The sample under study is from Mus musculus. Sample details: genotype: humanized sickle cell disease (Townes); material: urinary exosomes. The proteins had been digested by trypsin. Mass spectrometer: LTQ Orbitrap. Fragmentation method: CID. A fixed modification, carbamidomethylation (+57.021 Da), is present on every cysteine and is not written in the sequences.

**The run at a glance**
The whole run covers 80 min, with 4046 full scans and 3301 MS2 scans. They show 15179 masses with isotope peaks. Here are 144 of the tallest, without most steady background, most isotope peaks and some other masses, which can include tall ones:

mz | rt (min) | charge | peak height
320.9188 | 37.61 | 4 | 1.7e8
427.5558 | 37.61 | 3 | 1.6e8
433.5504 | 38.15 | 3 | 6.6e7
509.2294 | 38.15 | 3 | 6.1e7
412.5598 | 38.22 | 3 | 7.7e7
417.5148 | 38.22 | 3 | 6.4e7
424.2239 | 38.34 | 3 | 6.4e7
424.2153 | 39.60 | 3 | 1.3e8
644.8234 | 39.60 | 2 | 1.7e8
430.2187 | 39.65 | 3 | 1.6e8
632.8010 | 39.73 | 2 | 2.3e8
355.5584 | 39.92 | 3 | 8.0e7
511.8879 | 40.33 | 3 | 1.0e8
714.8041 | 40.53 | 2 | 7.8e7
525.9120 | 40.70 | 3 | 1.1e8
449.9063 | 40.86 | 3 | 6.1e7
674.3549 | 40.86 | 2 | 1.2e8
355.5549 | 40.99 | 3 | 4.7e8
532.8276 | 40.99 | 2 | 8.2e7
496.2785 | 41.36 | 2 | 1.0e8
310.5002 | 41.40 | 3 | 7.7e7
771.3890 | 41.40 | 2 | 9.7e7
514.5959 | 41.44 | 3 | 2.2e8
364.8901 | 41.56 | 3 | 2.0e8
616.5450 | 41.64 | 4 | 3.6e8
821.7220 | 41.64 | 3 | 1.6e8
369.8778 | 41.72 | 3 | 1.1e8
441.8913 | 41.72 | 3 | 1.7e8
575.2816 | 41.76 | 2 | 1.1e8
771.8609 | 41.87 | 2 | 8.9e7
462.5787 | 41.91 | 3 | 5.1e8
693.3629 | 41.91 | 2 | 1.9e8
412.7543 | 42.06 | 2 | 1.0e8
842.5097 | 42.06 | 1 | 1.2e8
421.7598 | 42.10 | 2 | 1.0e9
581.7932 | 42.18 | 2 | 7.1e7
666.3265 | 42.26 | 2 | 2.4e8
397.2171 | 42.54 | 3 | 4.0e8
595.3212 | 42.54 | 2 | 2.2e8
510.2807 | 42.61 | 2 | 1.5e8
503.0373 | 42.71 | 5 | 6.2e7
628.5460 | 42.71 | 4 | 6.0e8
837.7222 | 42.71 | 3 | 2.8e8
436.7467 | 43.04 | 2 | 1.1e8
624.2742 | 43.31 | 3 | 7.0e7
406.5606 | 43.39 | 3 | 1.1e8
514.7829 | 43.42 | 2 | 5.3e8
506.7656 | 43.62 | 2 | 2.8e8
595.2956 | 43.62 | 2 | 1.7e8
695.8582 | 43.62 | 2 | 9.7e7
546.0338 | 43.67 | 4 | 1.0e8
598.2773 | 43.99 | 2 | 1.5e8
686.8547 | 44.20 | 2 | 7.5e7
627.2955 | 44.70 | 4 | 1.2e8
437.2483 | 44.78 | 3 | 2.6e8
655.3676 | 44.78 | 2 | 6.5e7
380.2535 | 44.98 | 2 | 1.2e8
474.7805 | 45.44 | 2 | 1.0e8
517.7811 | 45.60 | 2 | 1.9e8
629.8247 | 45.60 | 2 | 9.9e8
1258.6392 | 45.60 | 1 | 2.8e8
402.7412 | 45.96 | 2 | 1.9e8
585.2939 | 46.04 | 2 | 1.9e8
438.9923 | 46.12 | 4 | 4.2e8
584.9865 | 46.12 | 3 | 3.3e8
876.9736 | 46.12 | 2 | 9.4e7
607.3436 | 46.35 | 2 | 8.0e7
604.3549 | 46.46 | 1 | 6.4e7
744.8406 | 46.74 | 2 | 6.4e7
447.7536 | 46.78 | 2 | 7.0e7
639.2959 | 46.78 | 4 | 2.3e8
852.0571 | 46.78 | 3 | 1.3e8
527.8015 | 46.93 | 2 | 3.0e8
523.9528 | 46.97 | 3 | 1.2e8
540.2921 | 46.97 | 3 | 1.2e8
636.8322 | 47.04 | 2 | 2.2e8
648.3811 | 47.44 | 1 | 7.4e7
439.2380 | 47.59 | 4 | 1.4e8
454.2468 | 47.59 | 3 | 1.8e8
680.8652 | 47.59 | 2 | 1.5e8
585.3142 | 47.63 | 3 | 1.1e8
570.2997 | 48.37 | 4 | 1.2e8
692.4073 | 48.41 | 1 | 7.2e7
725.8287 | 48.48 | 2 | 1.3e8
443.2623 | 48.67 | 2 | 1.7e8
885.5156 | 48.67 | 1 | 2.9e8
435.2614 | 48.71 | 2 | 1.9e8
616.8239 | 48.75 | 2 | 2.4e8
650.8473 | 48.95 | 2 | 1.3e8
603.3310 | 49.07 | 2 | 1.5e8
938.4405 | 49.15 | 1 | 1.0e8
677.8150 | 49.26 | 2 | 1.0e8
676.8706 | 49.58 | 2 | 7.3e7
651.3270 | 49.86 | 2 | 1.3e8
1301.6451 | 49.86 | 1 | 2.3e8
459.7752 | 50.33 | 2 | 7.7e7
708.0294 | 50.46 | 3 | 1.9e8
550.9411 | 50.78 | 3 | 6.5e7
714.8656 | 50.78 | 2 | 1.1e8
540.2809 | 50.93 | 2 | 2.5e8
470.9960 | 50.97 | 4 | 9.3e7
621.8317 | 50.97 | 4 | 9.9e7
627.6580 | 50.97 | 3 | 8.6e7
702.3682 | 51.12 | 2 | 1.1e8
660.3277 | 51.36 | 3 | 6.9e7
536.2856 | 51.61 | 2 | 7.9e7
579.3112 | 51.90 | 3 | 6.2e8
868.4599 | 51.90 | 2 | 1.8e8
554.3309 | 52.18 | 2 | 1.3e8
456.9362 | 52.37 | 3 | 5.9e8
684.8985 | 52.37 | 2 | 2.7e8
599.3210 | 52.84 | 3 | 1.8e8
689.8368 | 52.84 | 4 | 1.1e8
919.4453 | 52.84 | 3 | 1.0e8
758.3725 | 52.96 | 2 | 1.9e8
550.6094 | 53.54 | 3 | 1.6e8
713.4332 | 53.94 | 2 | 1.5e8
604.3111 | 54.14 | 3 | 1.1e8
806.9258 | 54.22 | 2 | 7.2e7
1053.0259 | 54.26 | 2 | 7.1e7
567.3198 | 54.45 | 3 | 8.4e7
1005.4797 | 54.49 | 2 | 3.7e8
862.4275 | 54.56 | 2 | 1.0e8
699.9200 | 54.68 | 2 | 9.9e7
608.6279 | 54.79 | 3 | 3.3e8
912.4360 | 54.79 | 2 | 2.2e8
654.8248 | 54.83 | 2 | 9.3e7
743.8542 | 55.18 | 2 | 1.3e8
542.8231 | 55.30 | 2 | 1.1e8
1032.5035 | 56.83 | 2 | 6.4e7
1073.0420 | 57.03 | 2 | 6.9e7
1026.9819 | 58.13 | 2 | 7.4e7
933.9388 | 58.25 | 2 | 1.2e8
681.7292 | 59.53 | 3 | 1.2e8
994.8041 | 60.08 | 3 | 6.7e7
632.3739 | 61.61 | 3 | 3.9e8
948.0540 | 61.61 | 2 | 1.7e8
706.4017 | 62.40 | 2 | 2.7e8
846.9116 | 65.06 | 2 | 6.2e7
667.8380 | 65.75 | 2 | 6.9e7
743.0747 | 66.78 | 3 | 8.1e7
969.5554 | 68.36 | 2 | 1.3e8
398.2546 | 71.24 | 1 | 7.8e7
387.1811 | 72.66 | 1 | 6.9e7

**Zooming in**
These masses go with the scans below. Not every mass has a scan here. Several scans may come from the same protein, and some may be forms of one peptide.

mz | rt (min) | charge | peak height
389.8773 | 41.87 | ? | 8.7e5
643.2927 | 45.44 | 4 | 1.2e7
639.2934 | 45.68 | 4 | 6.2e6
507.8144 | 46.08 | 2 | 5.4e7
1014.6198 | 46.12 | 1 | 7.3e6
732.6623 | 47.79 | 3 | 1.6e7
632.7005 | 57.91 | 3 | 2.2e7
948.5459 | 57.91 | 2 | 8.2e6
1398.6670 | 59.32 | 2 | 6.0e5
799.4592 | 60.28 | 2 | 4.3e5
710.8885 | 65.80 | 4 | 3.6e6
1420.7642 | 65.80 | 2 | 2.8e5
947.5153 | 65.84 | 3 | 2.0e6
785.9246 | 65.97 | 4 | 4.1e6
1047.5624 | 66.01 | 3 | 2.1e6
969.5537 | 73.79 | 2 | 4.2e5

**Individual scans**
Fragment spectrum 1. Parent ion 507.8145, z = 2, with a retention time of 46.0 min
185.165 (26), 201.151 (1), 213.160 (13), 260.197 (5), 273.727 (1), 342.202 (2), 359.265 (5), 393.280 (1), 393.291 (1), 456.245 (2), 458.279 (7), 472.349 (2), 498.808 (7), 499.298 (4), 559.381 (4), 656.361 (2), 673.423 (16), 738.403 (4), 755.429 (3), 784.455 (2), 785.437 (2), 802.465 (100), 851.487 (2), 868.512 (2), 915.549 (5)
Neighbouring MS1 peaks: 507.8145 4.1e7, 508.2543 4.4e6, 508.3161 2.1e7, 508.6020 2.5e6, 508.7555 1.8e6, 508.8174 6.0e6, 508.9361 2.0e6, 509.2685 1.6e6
Marked peaks: 185.165 = a2+; 213.160 = b2+; 260.197 = y2+; 342.202 = b3+; 359.265 = y3+; 456.245 = b4+; 458.279 = y8++; 472.349 = y4+; 498.808 = parent-H2O++; 499.298 = parent-NH3++; 559.381 = y5+; 656.361 = b6+; 673.423 = y6+; 738.403 = b7-NH3+; 755.429 = b7+; 784.455 = y7-H2O+; 785.437 = y7-NH3+; 802.465 = y7+; 851.487 = b8-NH3+; 868.512 = b8+; 915.549 = y8+
Hits:
* VLENSLVLK	very strong, 99%

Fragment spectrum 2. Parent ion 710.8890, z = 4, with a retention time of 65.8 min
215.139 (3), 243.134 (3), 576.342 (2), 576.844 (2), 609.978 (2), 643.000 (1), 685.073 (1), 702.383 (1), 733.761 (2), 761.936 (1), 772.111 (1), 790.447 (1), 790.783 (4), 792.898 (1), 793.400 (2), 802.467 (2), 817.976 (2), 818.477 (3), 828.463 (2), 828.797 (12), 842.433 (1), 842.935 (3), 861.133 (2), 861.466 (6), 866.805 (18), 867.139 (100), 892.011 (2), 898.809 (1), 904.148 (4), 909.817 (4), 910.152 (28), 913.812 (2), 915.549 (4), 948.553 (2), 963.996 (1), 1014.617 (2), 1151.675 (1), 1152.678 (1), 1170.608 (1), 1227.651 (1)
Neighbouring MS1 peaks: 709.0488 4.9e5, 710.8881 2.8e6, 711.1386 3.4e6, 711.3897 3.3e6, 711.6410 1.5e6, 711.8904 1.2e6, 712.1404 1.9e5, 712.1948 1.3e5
Marked peaks: 215.139 = a2+; 243.134 = b2+; 576.342 = y10++; 576.844 = y10++ isotope; 790.447 = y20+++; 802.467 = y7+; 817.976 = y14++; 818.477 = y14++ isotope; 828.463 = y21+++; 866.805 = y22+++; 898.809 = b23+++; 909.817 = y23+++; 915.549 = y8+; 1014.617 = y9+; 1151.675 = y10+; 1152.678 = y10+ isotope
Hits:
* IEDNGNFRLFLEQIHVLENSLVLK	strong, 90%

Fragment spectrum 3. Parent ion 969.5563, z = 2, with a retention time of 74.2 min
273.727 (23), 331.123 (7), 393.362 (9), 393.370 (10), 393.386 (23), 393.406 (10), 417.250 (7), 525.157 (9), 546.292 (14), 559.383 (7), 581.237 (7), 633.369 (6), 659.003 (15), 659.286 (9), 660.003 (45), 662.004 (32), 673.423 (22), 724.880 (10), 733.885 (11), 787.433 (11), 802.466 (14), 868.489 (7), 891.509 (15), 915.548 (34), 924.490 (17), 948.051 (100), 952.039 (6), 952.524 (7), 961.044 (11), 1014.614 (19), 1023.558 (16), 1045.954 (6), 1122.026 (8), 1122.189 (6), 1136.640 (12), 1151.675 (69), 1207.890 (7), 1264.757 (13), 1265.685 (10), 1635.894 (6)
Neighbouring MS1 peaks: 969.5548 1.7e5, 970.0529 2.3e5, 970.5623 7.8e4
Relative to scan 2, the neutral mass is about 902.43 Da lighter. Shared peaks include scan 2's y7+, y8+, y9+ and y10+.
Marked peaks: 331.123 = internal-ENS; 417.250 = b3+; 546.292 = b4+; 559.383 = y5+; 673.423 = y6+; 724.880 = b12-H2O++; 733.885 = b12++; 787.433 = b6+; 802.466 = y7+; 891.509 = y15++; 915.548 = y8+; 924.490 = b7+; 961.044 = parent-NH3++; 1014.614 = y9+; 1023.558 = b8+; 1136.640 = b9+; 1151.675 = y10+; 1264.757 = y11+; 1265.685 = b10+
Hits:
* [Carbamyl]-LFLEQIHVLENSLVLK	strong, 85%
* other	very weak, 15%

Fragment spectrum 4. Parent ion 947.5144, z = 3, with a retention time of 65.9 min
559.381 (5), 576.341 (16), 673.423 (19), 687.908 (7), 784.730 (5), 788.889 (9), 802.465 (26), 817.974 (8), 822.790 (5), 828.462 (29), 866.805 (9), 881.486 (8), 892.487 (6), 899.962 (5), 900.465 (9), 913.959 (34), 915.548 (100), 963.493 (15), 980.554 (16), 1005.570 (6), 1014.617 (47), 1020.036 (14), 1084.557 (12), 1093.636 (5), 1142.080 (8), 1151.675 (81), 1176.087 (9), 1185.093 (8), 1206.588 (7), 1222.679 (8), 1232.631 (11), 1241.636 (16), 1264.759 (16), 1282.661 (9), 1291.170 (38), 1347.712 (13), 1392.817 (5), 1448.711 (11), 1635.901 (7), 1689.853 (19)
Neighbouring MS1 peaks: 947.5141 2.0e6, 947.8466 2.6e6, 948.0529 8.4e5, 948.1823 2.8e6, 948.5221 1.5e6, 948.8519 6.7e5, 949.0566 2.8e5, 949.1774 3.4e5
Same neutral mass as scan 2, at another charge and at about the same time. Recurring here: that scan's y7+, y8+, y9+, y10+, y10++, y14++, y21+++ and y22+++.
Marked peaks: 559.381 = y5+; 576.341 = y10++; 673.423 = y6+; 687.908 = y12-H2O++; 788.889 = b13++; 802.465 = y7+; 817.974 = y14++; 828.462 = y21+++; 866.805 = y22+++; 913.959 = b15++; 915.548 = y8+; 963.493 = b16++; 1014.617 = y9+; 1020.036 = b17++; 1084.557 = b18++; 1151.675 = y10+; 1176.087 = b20-H2O++; 1185.093 = b20++; 1206.588 = b10+; 1232.631 = b21-H2O++; 1241.636 = b21++; 1264.759 = y11+; 1282.661 = b22-NH3++; 1291.170 = b22++; 1347.712 = b23++; 1392.817 = y12+; 1448.711 = b12+; 1689.853 = b14+
Hits:
* IEDNGNFRLFLEQIHVLENSLVLK	very strong, 99%

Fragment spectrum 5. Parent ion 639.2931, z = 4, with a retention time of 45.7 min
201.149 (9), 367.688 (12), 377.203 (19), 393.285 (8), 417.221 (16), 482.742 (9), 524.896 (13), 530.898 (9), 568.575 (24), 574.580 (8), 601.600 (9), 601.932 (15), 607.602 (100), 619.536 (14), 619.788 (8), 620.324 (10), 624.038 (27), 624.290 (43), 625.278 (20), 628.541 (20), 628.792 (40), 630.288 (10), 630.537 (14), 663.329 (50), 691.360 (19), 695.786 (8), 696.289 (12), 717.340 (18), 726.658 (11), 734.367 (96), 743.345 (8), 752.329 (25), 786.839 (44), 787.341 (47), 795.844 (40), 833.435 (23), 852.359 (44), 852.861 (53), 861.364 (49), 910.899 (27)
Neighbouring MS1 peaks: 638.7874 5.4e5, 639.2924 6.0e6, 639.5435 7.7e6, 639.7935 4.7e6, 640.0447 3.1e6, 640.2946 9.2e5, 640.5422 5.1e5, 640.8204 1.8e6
Marked peaks: 367.688 = y6++; 377.203 = y3+; 417.221 = y7++; 482.742 = y8++; 530.898 = b13+++; 574.580 = b14+++; 607.602 = b15+++; 663.329 = y5+; 695.786 = b11++; 696.289 = b11++ isotope; 717.340 = y6-NH3+; 726.658 = b18+++; 734.367 = y6+; 752.329 = b12++; 786.839 = b13-H2O++; 787.341 = b13-H2O++ isotope; 795.844 = b13++; 833.435 = y7+; 852.359 = b14-H2O++; 852.861 = b14-H2O++ isotope; 861.364 = b14++; 910.899 = b15++
Hits:
* FHTVRDEECSELSMVADK[Carbamyl]TEK	weak, 40%
* other	weak, 60%

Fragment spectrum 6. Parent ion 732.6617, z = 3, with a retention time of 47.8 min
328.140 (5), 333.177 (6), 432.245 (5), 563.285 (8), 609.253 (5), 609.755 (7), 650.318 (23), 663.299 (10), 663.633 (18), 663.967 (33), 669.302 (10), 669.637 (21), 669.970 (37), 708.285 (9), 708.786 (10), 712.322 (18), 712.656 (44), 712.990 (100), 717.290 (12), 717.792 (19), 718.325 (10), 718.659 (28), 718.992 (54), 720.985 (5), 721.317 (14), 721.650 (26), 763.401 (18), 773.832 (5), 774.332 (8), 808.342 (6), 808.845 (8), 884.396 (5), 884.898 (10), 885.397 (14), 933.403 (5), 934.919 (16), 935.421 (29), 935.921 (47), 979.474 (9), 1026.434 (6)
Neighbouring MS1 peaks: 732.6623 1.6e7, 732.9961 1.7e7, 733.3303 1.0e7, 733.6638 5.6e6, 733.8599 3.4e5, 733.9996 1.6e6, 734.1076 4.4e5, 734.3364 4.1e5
Marked peaks: 328.140 = b2+; 333.177 = y3+; 432.245 = y4+; 563.285 = y5+; 609.253 = b9++; 609.755 = b9++ isotope; 650.318 = y6+; 669.302 = y17+++; 669.637 = y17+++ isotope; 669.970 = y17+++ 2nd isotope; 708.285 = b11-H2O++; 708.786 = b11-H2O++ isotope; 717.290 = b11++; 717.792 = b11++ isotope; 763.401 = y7+; 773.832 = b12++; 774.332 = b12++ isotope; 808.342 = b13-H2O++; 808.845 = b13-H2O++ isotope; 884.396 = y15++; 884.898 = y15++ isotope; 885.397 = y15++ 2nd isotope; 934.919 = y16++; 935.421 = y16++ isotope; 935.921 = y16++ 2nd isotope; 979.474 = y9+
Hits:
* [Carbamyl]-FHTVRDEECSELSMVADK	very weak, 35%
* other	moderate, 65%

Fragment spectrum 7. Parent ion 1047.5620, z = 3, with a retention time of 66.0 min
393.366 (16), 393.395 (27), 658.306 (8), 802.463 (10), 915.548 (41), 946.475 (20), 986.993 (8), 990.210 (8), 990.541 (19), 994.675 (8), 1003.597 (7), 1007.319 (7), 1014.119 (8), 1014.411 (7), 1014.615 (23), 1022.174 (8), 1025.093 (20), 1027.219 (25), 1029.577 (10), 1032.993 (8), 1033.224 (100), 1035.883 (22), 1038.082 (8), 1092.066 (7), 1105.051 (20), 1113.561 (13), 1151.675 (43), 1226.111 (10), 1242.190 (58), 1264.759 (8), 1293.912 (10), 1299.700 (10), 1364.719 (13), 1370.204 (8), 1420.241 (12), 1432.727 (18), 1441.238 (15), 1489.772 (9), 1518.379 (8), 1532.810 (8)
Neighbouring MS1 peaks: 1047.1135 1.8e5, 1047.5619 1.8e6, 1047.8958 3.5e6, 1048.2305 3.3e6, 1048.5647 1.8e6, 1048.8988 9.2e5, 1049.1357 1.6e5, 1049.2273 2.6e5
Marked peaks: 658.306 = b5+; 802.463 = y7+; 915.548 = y8+; 986.993 = b16-NH3++; 990.210 = y25+++; 990.541 = y25+++ isotope; 1014.615 = y9+; 1105.051 = b18-NH3++; 1113.561 = b18++; 1151.675 = y10+; 1226.111 = b20-NH3++; 1242.190 = y21++; 1264.759 = y11+; 1299.700 = y22++; 1432.727 = b24-NH3++; 1441.238 = b24++
Hits:
* [Carbamyl]-EKIEDNGNFRLFLEQIHVLENSLVLK	very weak, 25%
* EK[Carbamyl]IEDNGNFRLFLEQIHVLENSLVLK	very weak, 10%
* other	moderate, 65%
The peaks do not settle the modification site.

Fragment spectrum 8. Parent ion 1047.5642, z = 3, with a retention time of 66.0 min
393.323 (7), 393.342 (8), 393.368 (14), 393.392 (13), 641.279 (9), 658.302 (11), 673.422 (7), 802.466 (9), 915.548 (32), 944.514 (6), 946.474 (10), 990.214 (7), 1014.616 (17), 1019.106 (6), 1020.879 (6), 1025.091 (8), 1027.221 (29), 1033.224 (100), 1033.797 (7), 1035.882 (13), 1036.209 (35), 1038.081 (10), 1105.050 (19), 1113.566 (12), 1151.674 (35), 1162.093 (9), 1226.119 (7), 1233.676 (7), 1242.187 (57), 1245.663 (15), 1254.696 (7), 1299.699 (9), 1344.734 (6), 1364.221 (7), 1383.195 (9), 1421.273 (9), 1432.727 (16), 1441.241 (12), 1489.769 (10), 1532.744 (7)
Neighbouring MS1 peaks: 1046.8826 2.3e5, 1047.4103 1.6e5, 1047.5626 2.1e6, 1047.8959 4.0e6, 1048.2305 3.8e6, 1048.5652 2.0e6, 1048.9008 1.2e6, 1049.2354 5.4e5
Marked peaks: 641.279 = b5-NH3+; 658.302 = b5+; 673.422 = y6+; 802.466 = y7+; 915.548 = y8+; 990.214 = y25+++; 1014.616 = y9+; 1105.050 = b18-NH3++; 1113.566 = b18++; 1151.674 = y10+; 1226.119 = b20-NH3++; 1233.676 = y21-NH3++; 1242.187 = y21++; 1299.699 = y22++; 1364.221 = y23++; 1383.195 = b23-NH3++; 1432.727 = b24-NH3++; 1441.241 = b24++
Hits:
* [Carbamyl]-EKIEDNGNFRLFLEQIHVLENSLVLK	very weak, 30%
* EK[Carbamyl]IEDNGNFRLFLEQIHVLENSLVLK	very weak, 5%
* other	moderate, 65%
The peaks do not settle the modification site.

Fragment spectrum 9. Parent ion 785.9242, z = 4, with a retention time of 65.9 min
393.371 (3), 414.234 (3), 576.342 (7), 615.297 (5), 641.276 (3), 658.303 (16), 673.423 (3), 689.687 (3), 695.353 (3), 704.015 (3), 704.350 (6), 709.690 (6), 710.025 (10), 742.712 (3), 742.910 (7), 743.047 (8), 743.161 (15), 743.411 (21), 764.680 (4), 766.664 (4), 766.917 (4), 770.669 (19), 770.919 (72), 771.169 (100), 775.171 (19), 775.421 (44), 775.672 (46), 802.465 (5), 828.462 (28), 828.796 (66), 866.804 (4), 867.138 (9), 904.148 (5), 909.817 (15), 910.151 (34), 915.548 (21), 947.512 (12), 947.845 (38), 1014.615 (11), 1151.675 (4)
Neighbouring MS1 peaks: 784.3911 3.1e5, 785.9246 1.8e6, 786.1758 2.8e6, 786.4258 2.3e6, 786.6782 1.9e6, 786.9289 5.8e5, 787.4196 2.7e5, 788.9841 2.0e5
Marked peaks: 414.234 = b3+; 576.342 = y10++; 641.276 = b5-NH3+; 658.303 = b5+; 673.423 = y6+; 709.690 = b17+++; 710.025 = b17+++ isotope; 742.712 = b18+++; 742.910 = y25++++; 743.161 = y25++++ isotope; 743.411 = y25++++ 2nd isotope; 802.465 = y7+; 828.462 = y21+++; 828.796 = y21+++ isotope; 866.804 = y22+++; 867.138 = y22+++ isotope; 909.817 = y23+++; 910.151 = y23+++ isotope; 915.548 = y8+; 947.512 = y24+++; 947.845 = y24+++ isotope; 1014.615 = y9+; 1151.675 = y10+
Hits:
* [Carbamyl]-EKIEDNGNFRLFLEQIHVLENSLVLK	very weak, 30%
* other	moderate, 70%

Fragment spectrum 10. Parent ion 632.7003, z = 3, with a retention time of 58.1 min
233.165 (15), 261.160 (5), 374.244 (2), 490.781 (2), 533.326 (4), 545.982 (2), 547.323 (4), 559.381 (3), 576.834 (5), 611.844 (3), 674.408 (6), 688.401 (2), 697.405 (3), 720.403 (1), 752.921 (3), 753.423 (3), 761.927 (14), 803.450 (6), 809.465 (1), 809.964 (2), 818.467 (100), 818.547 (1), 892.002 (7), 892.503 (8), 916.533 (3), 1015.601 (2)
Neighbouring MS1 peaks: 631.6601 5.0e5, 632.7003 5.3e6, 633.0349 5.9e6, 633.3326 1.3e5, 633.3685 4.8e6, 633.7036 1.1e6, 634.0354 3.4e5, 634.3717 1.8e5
Marked peaks: 233.165 = a2+; 261.160 = b2+; 374.244 = b3+; 490.781 = b8++; 545.982 = y14+++; 547.323 = b9++; 559.381 = y5+; 576.834 = y10++; 611.844 = b10++; 674.408 = y6+; 688.401 = y12-H2O++; 697.405 = y12++; 752.921 = y13-H2O++; 753.423 = y13-H2O++ isotope; 761.927 = y13++; 803.450 = y7+; 809.465 = y14-H2O++; 809.964 = y14-H2O++ isotope; 818.467 = y14++; 892.002 = y15++; 892.503 = y15++ isotope; 916.533 = y8+; 1015.601 = y9+
Hits:
* LFLEQIHVLEN[Deamidated]SLVLK	very strong, 98%

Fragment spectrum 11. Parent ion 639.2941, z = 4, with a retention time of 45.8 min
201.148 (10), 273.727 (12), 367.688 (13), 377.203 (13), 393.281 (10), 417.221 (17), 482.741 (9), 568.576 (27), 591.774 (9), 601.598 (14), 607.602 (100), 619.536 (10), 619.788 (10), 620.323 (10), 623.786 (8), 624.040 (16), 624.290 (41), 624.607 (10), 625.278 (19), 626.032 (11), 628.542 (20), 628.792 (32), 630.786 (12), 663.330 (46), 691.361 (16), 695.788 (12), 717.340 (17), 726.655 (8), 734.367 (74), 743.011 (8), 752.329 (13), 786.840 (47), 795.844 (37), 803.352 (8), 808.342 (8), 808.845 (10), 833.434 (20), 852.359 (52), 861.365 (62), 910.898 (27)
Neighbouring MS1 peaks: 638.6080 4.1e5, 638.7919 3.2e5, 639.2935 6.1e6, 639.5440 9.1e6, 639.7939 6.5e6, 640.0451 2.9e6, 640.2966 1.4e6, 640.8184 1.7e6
Marked peaks: 367.688 = y6++; 377.203 = y3+; 417.221 = y7++; 482.741 = y8++; 607.602 = b15+++; 663.330 = y5+; 695.788 = b11++; 717.340 = y6-NH3+; 726.655 = b18+++; 734.367 = y6+; 752.329 = b12++; 786.840 = b13-H2O++; 795.844 = b13++; 803.352 = b20+++; 833.434 = y7+; 852.359 = b14-H2O++; 861.365 = b14++; 910.898 = b15++
Hits:
* FHTVRDEECSELSMVADK[Carbamyl]TEK	weak, 40%
* other	weak, 60%

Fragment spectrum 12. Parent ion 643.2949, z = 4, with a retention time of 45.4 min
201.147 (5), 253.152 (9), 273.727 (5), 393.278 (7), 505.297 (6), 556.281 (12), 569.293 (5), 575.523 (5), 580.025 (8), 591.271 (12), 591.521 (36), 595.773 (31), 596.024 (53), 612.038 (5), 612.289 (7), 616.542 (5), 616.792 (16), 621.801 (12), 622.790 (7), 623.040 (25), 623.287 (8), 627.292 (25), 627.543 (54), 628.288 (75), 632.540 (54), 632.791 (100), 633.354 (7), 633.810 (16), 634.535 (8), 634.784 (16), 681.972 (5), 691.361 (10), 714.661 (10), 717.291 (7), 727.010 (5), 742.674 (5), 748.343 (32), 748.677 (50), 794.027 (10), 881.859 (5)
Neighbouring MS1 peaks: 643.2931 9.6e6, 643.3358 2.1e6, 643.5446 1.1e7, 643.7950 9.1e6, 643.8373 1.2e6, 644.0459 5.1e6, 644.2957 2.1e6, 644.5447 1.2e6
Marked peaks: 253.152 = y4++; 505.297 = y4+; 569.293 = y10++; 595.773 = y20++++; 596.024 = y20++++ isotope; 627.292 = parent-CH4SO++++; 627.543 = parent-CH4SO++++ isotope; 633.810 = y11++; 691.361 = y6+; 714.661 = y18+++; 717.291 = b11++; 748.343 = y19+++; 748.677 = y19+++ isotope; 794.027 = y20+++; 881.859 = b14-H2O++
Hits:
* [Carbamyl]-FHTVRDEECSELSM[Oxidation]VADKTEK	very weak, 35%
* other	moderate, 65%

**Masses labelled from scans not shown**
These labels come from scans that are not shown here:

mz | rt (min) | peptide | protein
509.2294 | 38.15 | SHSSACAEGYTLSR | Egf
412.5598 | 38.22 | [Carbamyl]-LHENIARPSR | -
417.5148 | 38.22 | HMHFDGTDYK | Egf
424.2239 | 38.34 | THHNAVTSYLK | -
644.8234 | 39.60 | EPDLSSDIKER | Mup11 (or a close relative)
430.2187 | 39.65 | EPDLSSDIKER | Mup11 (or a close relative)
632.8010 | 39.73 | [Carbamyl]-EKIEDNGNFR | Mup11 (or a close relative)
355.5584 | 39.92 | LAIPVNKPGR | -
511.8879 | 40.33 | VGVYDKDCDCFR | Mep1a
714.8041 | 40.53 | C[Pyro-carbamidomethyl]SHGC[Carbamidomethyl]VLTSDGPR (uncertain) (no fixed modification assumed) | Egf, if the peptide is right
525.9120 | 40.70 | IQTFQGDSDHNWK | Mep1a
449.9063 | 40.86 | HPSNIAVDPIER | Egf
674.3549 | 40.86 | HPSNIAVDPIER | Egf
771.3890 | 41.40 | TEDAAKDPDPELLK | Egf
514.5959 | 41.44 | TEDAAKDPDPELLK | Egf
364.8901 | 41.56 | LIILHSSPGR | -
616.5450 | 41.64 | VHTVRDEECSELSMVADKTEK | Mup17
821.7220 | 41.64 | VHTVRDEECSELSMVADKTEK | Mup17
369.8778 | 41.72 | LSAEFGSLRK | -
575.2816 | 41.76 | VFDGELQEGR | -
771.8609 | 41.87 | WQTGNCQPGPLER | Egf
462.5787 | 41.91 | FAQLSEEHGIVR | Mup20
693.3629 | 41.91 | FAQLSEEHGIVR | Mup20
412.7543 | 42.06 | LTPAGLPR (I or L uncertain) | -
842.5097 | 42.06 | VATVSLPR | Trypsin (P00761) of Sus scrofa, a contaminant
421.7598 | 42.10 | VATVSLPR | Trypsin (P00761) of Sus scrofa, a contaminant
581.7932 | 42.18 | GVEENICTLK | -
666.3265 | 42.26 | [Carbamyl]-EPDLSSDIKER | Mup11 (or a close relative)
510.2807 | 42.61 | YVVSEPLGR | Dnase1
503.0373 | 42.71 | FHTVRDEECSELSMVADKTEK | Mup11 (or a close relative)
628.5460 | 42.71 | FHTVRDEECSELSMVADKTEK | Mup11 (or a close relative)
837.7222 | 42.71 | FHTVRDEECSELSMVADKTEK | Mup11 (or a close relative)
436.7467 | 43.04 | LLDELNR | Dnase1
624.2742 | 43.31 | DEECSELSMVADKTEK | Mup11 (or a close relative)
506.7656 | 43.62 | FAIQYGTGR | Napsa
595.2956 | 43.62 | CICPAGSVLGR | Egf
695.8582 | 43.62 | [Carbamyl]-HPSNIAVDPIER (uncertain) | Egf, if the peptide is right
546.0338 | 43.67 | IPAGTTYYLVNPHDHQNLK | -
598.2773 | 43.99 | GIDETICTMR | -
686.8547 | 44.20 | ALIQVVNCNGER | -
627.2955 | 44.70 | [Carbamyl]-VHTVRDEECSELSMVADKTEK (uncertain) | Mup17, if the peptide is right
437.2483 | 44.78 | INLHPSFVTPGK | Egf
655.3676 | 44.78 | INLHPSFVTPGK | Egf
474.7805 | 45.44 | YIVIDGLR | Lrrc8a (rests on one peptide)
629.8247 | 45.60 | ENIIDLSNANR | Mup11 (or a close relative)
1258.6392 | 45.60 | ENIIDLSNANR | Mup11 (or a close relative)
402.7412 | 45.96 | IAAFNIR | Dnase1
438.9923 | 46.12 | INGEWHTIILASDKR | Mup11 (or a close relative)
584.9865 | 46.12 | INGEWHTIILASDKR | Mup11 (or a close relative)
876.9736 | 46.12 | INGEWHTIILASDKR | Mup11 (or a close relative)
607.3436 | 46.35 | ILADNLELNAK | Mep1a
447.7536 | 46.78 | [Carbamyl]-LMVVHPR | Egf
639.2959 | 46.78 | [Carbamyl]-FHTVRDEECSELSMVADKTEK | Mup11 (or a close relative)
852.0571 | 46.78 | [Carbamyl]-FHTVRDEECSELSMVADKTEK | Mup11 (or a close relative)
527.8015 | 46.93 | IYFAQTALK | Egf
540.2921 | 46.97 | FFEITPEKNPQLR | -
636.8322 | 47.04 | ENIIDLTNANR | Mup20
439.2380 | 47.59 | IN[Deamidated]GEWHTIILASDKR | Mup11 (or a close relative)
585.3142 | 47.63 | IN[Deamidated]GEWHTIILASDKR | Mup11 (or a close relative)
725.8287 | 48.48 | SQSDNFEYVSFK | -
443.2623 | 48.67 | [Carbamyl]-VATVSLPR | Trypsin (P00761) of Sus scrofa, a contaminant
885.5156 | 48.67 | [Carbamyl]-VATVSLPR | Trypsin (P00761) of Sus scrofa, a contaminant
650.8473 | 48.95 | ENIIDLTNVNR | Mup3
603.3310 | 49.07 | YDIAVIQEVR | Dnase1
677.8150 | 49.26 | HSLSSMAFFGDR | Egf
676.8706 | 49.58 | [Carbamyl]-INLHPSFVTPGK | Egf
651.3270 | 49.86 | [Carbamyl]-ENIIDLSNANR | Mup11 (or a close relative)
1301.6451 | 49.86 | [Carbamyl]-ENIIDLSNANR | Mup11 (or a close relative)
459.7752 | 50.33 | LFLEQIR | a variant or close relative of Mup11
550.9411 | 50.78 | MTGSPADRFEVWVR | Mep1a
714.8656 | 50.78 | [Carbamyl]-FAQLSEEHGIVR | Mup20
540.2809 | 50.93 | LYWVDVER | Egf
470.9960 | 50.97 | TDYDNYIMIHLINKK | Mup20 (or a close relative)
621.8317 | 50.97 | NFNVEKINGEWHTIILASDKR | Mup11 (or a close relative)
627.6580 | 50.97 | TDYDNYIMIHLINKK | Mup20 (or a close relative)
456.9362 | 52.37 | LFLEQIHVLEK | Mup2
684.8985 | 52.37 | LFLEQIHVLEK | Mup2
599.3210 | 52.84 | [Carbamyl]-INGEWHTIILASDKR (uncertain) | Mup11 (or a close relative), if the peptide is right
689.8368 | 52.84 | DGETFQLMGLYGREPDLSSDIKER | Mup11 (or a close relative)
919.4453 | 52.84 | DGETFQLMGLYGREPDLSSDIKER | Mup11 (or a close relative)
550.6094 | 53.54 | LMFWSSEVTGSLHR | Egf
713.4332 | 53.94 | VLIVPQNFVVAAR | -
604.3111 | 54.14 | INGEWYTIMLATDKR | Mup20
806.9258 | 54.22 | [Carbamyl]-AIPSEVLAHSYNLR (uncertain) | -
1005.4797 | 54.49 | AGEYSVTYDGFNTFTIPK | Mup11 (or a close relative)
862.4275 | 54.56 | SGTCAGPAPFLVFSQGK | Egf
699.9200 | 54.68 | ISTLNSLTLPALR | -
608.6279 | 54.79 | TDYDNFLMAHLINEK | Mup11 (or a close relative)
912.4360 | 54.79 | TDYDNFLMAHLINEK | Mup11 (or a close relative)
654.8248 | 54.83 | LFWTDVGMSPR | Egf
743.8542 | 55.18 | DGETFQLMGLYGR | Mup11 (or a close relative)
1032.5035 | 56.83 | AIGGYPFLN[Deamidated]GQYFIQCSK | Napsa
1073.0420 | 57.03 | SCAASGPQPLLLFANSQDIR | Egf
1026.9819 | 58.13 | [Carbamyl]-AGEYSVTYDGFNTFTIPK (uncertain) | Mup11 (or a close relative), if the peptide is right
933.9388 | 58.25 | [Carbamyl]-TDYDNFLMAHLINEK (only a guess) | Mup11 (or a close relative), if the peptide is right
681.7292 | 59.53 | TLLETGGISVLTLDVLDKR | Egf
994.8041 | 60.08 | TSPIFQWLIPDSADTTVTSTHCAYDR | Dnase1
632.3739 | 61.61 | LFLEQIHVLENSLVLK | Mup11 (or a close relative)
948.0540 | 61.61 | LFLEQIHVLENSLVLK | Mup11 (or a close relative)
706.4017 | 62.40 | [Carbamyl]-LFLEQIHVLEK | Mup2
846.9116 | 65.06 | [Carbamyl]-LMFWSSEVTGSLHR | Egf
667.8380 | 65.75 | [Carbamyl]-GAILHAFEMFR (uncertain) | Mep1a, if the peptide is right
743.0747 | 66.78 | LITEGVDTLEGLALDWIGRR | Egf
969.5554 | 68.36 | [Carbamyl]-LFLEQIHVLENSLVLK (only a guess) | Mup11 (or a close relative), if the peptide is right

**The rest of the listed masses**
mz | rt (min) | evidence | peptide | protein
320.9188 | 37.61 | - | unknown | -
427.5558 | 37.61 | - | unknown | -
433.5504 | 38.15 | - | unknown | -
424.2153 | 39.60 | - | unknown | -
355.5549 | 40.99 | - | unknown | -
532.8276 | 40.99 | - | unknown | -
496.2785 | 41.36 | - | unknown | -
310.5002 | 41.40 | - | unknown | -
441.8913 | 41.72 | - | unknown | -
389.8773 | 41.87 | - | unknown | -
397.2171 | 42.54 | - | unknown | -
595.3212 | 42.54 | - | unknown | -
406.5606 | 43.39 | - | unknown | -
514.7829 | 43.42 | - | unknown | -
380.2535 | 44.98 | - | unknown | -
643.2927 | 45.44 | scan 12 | [Carbamyl]-FHTVRDEECSELSM[Oxidation]VADKTEK (only a guess) | Mup11 (or a close relative), if the peptide is right
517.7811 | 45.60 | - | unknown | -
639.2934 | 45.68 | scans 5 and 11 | FHTVRDEECSELSMVADK[Carbamyl]TEK (only a guess) | Mup11 (or a close relative), if the peptide is right
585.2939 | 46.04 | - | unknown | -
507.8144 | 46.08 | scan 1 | VLENSLVLK | Mup11 (or a close relative)
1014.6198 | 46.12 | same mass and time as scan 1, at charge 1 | VLENSLVLK | Mup11 (or a close relative)
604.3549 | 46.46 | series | probably an ethoxylated polymer, in a series 44.026 Da apart in neutral mass | -
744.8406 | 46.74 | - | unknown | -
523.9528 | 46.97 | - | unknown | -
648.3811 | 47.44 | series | probably an ethoxylated polymer, in a series 44.026 Da apart in neutral mass | -
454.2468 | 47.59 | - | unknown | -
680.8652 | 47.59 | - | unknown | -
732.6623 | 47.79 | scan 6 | [Carbamyl]-FHTVRDEECSELSMVADK (only a guess) | Mup11 (or a close relative), if the peptide is right
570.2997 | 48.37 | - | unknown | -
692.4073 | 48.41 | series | probably an ethoxylated polymer, in a series 44.026 Da apart in neutral mass | -
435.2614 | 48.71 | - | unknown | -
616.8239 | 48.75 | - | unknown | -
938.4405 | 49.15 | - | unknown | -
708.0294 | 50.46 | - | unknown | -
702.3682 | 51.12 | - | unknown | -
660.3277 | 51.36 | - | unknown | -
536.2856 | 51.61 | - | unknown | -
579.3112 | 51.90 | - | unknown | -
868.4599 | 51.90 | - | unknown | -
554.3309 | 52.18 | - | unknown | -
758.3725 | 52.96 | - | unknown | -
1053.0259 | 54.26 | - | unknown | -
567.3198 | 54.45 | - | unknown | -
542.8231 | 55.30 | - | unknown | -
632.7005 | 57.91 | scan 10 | LFLEQIHVLEN[Deamidated]SLVLK | Mup11 (or a close relative)
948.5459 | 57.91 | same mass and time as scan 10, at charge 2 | LFLEQIHVLEN[Deamidated]SLVLK | Mup11 (or a close relative)
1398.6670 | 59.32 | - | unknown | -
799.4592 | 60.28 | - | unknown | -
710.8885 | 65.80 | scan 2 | IEDNGNFRLFLEQIHVLENSLVLK | Mup11 (or a close relative)
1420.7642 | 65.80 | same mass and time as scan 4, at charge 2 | IEDNGNFRLFLEQIHVLENSLVLK | Mup11 (or a close relative)
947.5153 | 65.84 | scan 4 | IEDNGNFRLFLEQIHVLENSLVLK | Mup11 (or a close relative)
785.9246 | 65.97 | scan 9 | [Carbamyl]-EKIEDNGNFRLFLEQIHVLENSLVLK (only a guess) | Mup11 (or a close relative), if the peptide is right
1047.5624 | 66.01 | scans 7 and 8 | [Carbamyl]-EKIEDNGNFRLFLEQIHVLENSLVLK (only a guess) | Mup11 (or a close relative), if the peptide is right
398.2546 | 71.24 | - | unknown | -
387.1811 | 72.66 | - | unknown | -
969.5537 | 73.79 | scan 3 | [Carbamyl]-LFLEQIHVLENSLVLK | Mup11 (or a close relative)

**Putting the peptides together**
- Scans 1, 2, 3, 4 and 10: 3 peptides of Major urinary protein 11 (Mup11, P04938). These scans cover residues 51-74 of its 181 residues. Each could also come from a close relative. Scans 5, 6, 7, 8, 9, 11 and 12 may belong here too.